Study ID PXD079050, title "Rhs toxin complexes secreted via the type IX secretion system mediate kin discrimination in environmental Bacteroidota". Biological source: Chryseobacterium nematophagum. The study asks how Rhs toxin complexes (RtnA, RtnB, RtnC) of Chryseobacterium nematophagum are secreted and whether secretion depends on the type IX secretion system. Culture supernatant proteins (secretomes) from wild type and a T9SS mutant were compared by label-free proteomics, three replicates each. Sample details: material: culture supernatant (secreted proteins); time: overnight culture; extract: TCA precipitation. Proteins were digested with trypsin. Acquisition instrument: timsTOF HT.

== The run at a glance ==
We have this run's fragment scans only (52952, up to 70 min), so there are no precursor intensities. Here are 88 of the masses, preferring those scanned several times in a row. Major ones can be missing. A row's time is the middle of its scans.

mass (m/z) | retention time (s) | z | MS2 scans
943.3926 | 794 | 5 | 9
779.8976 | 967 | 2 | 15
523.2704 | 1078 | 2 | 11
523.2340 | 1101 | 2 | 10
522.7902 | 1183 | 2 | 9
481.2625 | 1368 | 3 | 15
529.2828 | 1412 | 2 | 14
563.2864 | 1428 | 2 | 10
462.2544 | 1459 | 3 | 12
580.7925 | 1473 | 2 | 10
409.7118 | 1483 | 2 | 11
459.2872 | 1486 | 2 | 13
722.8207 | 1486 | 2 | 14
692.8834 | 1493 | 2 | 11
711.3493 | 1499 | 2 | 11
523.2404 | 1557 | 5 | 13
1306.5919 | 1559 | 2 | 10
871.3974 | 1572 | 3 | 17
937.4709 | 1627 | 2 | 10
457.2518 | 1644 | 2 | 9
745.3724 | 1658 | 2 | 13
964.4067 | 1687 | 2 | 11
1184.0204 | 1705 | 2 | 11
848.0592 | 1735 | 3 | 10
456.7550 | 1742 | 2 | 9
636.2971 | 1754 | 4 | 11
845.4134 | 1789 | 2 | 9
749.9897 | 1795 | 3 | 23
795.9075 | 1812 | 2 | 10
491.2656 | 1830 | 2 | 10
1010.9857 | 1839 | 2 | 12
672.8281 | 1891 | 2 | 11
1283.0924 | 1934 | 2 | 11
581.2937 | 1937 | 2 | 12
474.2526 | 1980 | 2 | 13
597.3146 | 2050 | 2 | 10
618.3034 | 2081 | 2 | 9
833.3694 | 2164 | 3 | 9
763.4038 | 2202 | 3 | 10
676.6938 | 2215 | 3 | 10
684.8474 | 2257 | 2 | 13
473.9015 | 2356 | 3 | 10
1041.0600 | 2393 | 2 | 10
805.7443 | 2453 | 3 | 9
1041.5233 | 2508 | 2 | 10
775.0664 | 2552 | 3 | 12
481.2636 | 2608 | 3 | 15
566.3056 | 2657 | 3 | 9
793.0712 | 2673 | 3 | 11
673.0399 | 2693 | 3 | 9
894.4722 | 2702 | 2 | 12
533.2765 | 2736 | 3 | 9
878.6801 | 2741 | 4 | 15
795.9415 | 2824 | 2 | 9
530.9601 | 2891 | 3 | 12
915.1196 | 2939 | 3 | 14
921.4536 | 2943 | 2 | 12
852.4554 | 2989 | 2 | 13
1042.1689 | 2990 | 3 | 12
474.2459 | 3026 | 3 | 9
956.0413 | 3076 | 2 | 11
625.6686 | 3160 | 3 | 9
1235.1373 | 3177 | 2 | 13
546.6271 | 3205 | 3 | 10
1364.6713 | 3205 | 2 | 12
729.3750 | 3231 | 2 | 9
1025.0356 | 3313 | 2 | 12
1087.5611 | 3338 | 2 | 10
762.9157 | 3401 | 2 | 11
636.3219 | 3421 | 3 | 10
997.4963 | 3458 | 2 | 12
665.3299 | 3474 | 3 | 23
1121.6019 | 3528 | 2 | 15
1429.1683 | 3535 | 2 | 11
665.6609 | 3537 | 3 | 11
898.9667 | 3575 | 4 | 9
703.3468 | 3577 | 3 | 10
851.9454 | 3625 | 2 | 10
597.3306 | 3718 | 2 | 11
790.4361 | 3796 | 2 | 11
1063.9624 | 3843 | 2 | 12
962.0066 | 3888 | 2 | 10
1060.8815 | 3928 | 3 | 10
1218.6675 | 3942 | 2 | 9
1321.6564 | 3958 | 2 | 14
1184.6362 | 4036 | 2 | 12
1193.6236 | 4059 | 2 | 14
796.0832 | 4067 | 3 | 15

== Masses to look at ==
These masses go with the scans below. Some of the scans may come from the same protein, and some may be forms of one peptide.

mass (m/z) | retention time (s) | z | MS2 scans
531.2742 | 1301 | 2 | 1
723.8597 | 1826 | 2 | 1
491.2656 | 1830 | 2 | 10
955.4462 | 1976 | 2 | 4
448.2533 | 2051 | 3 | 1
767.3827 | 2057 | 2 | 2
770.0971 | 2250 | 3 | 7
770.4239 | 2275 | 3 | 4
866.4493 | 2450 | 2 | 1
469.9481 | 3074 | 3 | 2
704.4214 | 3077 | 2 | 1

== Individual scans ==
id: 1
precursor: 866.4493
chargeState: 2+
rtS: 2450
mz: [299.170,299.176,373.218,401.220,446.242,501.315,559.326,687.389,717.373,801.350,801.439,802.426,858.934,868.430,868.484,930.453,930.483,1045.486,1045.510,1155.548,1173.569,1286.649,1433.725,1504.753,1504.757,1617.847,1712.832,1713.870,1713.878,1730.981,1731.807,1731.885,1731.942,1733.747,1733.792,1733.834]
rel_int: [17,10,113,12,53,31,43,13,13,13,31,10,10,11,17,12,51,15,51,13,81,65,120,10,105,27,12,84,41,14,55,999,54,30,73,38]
Top candidate: NLAFIQDENWKPTR [99%]
Marked peaks: b3 (299.170), y3 (373.218), b4 (446.242), y4 (501.315), b5 (559.326), b6 (687.389), y11^2 (717.373), y6 (801.439), y7 (930.483), b9 (1045.486), y8 (1045.510), y9-18 (1155.548), y9 (1173.569), y10 (1286.649), y11 (1433.725), y12 (1504.753), y13 (1617.847), precursor (1731.885)

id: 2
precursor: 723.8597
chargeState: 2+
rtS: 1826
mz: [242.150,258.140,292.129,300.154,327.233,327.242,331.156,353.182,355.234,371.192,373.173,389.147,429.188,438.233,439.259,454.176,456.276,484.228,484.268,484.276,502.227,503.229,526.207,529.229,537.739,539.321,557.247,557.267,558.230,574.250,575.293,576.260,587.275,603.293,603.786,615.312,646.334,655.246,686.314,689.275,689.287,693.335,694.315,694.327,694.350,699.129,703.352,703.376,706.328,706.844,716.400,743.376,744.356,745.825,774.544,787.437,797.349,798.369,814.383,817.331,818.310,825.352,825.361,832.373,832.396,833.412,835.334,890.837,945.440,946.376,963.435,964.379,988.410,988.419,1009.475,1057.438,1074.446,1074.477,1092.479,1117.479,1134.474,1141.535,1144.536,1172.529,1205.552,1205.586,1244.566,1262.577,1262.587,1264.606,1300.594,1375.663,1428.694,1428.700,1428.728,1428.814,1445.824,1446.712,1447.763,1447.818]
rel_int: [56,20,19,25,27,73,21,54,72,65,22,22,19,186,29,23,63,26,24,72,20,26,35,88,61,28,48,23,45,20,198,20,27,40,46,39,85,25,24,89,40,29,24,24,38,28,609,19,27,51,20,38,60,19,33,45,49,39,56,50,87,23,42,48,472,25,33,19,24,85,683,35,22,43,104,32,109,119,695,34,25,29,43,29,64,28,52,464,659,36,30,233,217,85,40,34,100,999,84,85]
Top candidate: AIGLEMEGAHYQK [99%]
Marked peaks: b3 (242.150), int YQ (292.129), int GLE (300.154), b4 (355.234), int MEGA (389.147), int HYQ (429.188), y3 (438.233), b5 (484.276), y9-18^2 (537.739), y4 (575.293), y10^2 (603.293), b6 (615.312), y5 (646.334), y6-17 (686.314), y6 (703.352), b7 (744.356), y7-18 (814.383), y7 (832.396), y8 (963.435), b10 (1009.475), y9-18 (1074.477), y9 (1092.479), b11 (1172.529), y10 (1205.552), y11-18 (1244.566), y11 (1262.587), b12 (1300.594), y12 (1375.663), precursor (1446.712)

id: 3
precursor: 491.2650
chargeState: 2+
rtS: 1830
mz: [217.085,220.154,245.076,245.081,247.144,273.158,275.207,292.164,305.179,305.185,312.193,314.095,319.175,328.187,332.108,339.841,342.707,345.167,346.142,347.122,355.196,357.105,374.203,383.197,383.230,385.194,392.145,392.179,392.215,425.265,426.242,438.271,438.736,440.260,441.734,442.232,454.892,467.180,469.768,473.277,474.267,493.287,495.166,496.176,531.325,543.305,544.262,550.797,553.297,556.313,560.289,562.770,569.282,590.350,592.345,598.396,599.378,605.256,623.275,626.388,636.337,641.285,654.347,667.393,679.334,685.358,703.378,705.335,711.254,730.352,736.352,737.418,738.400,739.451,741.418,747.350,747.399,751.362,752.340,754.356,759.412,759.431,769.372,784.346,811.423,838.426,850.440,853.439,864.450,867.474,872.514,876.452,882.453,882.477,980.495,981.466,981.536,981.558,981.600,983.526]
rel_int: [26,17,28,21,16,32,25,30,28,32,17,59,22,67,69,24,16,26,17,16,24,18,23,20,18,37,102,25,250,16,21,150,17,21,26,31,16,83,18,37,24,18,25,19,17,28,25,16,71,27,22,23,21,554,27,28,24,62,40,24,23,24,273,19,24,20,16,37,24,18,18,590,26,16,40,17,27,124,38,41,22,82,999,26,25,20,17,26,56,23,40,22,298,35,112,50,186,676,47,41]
Top candidate: no confident match

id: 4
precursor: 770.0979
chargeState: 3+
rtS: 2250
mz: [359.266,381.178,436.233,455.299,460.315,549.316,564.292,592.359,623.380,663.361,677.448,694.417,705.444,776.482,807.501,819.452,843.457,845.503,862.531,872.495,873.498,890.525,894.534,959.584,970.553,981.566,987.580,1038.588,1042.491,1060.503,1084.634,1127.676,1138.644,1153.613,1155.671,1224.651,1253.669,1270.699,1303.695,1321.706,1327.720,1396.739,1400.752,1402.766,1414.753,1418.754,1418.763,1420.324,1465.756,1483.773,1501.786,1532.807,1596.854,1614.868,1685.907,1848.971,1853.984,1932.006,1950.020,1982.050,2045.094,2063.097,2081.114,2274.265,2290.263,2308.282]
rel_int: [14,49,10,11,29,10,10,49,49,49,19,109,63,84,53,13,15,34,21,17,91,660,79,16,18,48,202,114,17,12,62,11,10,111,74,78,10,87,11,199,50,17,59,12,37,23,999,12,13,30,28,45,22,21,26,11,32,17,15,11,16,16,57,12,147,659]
Top candidate: VKVQHIANPPADGSSIAYTLVK [99%]
Marked peaks: y3 (359.266), int PPAD (381.178), int HIAN (436.233), b4 (455.299), y4 (460.315), b5 (592.359), y5 (623.380), a6 (677.448), y6 (694.417), b6 (705.444), b7 (776.482), y7 (807.501), b17^2 (843.457), a8 (862.531), b8-17 (873.498), b8 (890.525), y8 (894.534), a9 (959.584), b9-17 (970.553), y9 (981.566), b9 (987.580), y10 (1038.588), b10 (1084.634), a11 (1127.676), b11-17 (1138.644), y11 (1153.613), b11 (1155.671), y12 (1224.651), b12-17 (1253.669), b12 (1270.699), y13-18 (1303.695), y13 (1321.706), b13 (1327.720), b14-18 (1396.739), y14-18 (1400.752), b14 (1414.753), y14 (1418.754), b15-18 (1483.773), b15 (1501.786), y15 (1532.807), b16-18 (1596.854), b16 (1614.868), b17 (1685.907), b18 (1848.971), y18 (1853.984), b19-18 (1932.006), b19 (1950.020), y19 (1982.050), b20-18 (2045.094), b20 (2063.097), y20 (2081.114), precursor (2308.282)

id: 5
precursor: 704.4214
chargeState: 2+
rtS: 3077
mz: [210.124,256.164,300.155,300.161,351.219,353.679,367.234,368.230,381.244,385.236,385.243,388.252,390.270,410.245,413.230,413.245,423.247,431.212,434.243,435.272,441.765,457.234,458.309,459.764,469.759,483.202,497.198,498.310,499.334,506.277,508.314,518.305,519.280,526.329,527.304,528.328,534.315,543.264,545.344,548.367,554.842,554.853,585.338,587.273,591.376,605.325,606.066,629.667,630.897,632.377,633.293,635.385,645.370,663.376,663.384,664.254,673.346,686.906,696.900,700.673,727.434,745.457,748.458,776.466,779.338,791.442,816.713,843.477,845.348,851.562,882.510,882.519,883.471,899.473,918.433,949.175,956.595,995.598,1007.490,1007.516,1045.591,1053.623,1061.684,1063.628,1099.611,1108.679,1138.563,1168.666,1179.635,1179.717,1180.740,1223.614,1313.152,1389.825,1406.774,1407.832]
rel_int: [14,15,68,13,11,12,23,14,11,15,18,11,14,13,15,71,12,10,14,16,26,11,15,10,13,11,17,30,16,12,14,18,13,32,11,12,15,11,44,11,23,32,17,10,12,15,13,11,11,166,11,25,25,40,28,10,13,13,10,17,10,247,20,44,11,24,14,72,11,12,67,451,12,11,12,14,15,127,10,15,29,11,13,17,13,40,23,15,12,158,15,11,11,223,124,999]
Top candidate: EVALIHLSSLIGR [99%]
Marked peaks: b3 (300.155), a4 (385.243), b4 (413.245), b8-18^2 (423.247), int ALIH (435.272), y8^2 (441.765), y4 (458.309), y9^2 (498.310), b5-18 (508.314), b5 (526.329), y5 (545.344), y10^2 (554.842), y12-18^2 (630.897), y6 (632.377), a6 (635.385), b6-18 (645.370), b6 (663.384), y7-18 (727.434), y7 (745.457), b7 (776.466), y8 (882.519), y9 (995.598), b10-18 (1045.591), b10 (1063.628), y10 (1108.679), y11 (1179.717), precursor (1407.832)

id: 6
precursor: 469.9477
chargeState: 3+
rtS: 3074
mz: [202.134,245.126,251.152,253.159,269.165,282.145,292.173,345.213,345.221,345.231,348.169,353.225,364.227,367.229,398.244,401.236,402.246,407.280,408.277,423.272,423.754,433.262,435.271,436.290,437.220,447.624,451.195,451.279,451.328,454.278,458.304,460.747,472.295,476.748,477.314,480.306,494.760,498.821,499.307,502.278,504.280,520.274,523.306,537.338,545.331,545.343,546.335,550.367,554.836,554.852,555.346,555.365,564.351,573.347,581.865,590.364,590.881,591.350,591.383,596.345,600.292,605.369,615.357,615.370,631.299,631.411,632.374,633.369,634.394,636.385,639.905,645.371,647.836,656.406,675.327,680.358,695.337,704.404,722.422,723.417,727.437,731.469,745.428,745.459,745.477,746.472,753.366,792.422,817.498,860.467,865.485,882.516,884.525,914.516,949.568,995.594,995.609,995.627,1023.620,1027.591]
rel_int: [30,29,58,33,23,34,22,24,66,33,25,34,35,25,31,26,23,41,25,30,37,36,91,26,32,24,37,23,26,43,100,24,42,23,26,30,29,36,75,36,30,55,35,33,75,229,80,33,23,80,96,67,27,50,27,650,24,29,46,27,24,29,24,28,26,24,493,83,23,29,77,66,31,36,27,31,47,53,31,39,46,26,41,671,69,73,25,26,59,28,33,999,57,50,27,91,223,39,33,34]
Same neutral mass as scan 5, at another charge and at about the same time. Recurring here: that scan's y4, y5, y6, y7, y8, y9 and y10^2.
Top candidate: EVALIHLSSLIGR [99%]
Marked peaks: int IH (251.152), b3-18 (282.145), y3 (345.221), y7-18^2 (364.227), int ALIH (435.271), y4 (458.304), b10-18^2 (523.306), y5 (545.343), y10-17^2 (546.335), y10^2 (554.852), y11^2 (590.364), y6-17 (615.357), y6 (632.374), y12^2 (639.905), b6-18 (645.371), y7-18 (727.437), y7 (745.459), y8-17 (865.485), y8 (882.516), y9 (995.594)

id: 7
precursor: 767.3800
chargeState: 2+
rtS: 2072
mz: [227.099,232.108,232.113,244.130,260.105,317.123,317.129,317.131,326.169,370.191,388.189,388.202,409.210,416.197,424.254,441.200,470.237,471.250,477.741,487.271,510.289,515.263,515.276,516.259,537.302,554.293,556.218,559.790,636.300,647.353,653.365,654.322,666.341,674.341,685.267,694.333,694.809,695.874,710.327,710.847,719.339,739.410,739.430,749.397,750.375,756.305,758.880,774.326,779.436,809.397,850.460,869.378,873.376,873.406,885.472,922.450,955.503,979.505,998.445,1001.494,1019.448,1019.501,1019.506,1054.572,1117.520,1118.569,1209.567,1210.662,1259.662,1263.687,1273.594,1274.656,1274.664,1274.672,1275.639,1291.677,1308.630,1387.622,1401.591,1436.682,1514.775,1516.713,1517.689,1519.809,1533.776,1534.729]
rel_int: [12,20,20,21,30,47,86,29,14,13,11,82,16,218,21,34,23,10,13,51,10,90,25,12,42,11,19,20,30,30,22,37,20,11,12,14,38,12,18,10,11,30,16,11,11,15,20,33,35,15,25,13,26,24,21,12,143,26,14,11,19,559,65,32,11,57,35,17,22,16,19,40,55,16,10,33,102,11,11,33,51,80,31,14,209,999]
Top candidate: C[Carbamidomethyl]VGVVPM[Oxidation]QC[Carbamidomethyl]LQVK [99%]
Marked peaks: a2 (232.113), b2 (260.105), b3 (317.129), a4 (388.202), b4 (416.197), a5 (487.271), b5 (515.263), y9^2 (559.790), y5 (647.353), int PM[Oxidation]QC[Carbamidomethyl]LQ (774.326), y7 (922.450), y8-64 (955.503), y8 (1019.501), y9-64 (1054.572), y9 (1118.569), y11-64 (1210.662), y11 (1274.656)

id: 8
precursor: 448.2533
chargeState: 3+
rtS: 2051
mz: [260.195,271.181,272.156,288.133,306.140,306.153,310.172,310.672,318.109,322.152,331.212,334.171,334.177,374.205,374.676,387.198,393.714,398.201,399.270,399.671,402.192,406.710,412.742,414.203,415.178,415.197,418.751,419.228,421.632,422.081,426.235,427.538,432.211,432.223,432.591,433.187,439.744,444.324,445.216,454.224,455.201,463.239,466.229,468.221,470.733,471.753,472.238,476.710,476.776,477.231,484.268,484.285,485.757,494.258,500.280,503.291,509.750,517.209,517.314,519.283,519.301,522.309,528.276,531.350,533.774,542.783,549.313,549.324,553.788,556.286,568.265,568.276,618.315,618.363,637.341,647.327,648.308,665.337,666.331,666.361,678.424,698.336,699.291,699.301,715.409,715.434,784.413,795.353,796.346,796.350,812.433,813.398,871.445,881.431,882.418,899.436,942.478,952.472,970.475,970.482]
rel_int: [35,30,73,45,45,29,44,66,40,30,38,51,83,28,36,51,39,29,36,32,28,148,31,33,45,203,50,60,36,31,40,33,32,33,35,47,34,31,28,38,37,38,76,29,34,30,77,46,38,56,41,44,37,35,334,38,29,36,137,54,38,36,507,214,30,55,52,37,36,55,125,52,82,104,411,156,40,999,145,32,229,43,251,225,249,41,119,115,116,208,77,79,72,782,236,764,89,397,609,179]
Top candidate: EREIHFSAILK [99%]
Marked peaks: y2 (260.195), a3 (387.198), b6-17^2 (398.201), b6^2 (406.710), b3 (415.197), int FSAI (419.228), y4 (444.324), b8-17^2 (477.231), a4 (500.280), b4 (528.276), y5 (531.350), b9-17^2 (533.774), a5 (637.341), b5-18 (647.327), b5-17 (648.308), b5 (665.337), y6 (678.424), a7 (871.445), b7-18 (881.431), b7-17 (882.418), b7 (899.436), a8 (942.478), b8-18 (952.472), b8 (970.475)

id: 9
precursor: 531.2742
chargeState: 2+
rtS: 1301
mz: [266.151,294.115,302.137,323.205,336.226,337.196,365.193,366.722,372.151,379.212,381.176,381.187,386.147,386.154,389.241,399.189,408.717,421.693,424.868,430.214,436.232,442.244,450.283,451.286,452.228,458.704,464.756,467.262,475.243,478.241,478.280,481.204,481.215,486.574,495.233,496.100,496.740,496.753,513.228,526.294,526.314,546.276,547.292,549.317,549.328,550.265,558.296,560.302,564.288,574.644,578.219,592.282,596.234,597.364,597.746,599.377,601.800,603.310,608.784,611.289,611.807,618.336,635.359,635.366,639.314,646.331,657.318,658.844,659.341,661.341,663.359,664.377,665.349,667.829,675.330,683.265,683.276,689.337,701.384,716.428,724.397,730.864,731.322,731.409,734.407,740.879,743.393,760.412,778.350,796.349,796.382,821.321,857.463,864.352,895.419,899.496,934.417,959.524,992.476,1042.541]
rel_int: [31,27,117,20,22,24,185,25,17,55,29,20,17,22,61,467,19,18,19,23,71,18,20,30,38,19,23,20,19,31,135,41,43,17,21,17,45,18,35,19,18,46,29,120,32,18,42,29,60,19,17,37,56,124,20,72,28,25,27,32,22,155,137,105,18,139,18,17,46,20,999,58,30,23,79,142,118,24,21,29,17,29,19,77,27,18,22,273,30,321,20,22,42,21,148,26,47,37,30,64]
Top candidate: VQHIANPPAD [99%]
Marked peaks: int PPA (266.151), y3 (302.137), a3 (337.196), b3 (365.193), int QHI (379.212), y4-18 (381.176), y4 (399.189), int HIAN (436.232), a4 (450.283), b9^2 (464.756), b4 (478.280), y5 (513.228), b5 (549.317), a6 (635.366), b6-17 (646.331), b6 (663.359), b7-17 (743.393), b7 (760.412), b8 (857.463)

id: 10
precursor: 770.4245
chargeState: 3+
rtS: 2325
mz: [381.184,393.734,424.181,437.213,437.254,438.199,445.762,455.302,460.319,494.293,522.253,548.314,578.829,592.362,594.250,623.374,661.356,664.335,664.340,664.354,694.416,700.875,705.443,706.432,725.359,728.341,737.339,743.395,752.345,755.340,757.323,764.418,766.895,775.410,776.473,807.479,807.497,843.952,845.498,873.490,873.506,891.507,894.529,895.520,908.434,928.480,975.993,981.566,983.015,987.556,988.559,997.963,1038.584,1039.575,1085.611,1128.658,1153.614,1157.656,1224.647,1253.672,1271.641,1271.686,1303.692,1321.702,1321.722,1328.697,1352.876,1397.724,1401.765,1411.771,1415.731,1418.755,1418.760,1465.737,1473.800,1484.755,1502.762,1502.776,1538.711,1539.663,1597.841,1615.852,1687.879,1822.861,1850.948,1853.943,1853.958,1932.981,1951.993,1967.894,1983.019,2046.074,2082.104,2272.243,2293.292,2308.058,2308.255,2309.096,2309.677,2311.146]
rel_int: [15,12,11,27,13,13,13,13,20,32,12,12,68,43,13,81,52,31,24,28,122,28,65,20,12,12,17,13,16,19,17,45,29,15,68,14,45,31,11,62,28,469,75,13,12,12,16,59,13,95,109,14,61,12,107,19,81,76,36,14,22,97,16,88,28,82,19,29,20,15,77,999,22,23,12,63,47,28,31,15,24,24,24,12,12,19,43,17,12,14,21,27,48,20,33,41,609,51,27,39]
Against scan 4, the neutral mass is about 0.98 Da heavier. Shared peaks include scan 4's y7, y8, y9, y10, y11, y12, y13 and y14. Moved by the same mass: that scan's b8 to 891.507, b9 to 988.559, b10 to 1085.611, b12 to 1271.686, b13 to 1328.697.
Top candidate: VKVQHIAN[Deamidated]PPADGSSIAYTLVK [99%]
Marked peaks: int HIAN[Deamidated] (437.213), b8-18^2 (437.254), int PPADG (438.199), b4 (455.302), y4 (460.319), b11^2 (578.829), b5 (592.362), y5 (623.374), y13^2 (661.356), y6 (694.416), y14-18^2 (700.875), b6 (705.443), precursor-18^3 (764.418), b7 (776.473), y7 (807.497), b17^2 (843.952), b8-18 (873.490), b8 (891.507), y8 (894.529), b19^2 (975.993), y9 (981.566), y19-18^2 (983.015), b9 (988.559), y10 (1038.584), b10 (1085.611), y11 (1153.614), y12 (1224.647), b12-18 (1253.672), b12 (1271.686), y13-18 (1303.692), y13 (1321.702), b13 (1328.697), b14-18 (1397.724), b14 (1415.731), y14 (1418.755), b15-18 (1484.755), b15 (1502.762), b16-18 (1597.841), b16 (1615.852), b19-18 (1932.981), y19 (1983.019), b20-18 (2046.074), y20 (2082.104)

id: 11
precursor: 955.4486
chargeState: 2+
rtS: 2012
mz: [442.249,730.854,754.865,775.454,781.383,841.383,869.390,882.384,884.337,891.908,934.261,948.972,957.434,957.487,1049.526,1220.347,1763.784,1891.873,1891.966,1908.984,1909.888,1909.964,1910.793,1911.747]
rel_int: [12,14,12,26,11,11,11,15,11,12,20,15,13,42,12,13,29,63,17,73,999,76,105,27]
Top candidate: AYNTFGDDHNPDRLFK [90%]
Marked peaks: y12^2 (730.854), y6 (775.454), y13^2 (781.383), b15^2 (882.384), b8 (884.337), b15 (1763.784), precursor (1909.888)

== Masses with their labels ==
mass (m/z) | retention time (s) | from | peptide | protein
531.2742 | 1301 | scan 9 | VQHIANPPAD | DUF4377 domain-containing protein (A0A3M7LDV6)
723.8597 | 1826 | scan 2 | AIGLEMEGAHYQK | Uncharacterized protein (A0A3M7LFV0)
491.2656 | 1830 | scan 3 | not assigned | -
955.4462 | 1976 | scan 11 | AYNTFGDDHNPDRLFK | Uncharacterized protein (A0A3M7LFV0)
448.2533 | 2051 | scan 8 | EREIHFSAILK | Uncharacterized protein (A0A3M7LFV0)
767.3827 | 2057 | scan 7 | C[Carbamidomethyl]VGVVPM[Oxidation]QC[Carbamidomethyl]LQVK | DUF4377 domain-containing protein (A0A3M7LDV6)
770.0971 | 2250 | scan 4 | VKVQHIANPPADGSSIAYTLVK | DUF4377 domain-containing protein (A0A3M7LDV6)
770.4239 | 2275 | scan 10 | VKVQHIAN[Deamidated]PPADGSSIAYTLVK | DUF4377 domain-containing protein (A0A3M7LDV6)
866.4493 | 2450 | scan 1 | NLAFIQDENWKPTR | Uncharacterized protein (A0A3M7LFV0)
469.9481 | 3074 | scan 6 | EVALIHLSSLIGR | Uncharacterized protein (A0A3M7LFV0)
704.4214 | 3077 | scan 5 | EVALIHLSSLIGR | Uncharacterized protein (A0A3M7LFV0)

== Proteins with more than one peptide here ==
- Scans 1, 2, 5, 6, 8 and 11: 5 peptides of Uncharacterized protein (D1632_02915, A0A3M7LFV0). These scans cover residues 145-158, 179-191, 199-214, 232-242 and 480-492 of its 563 residues.
- Scans 4, 7, 9 and 10: 3 peptides of DUF4377 domain-containing protein (D1632_09285, A0A3M7LDV6). These scans cover residues 51-63 and 92-113 of its 120 residues.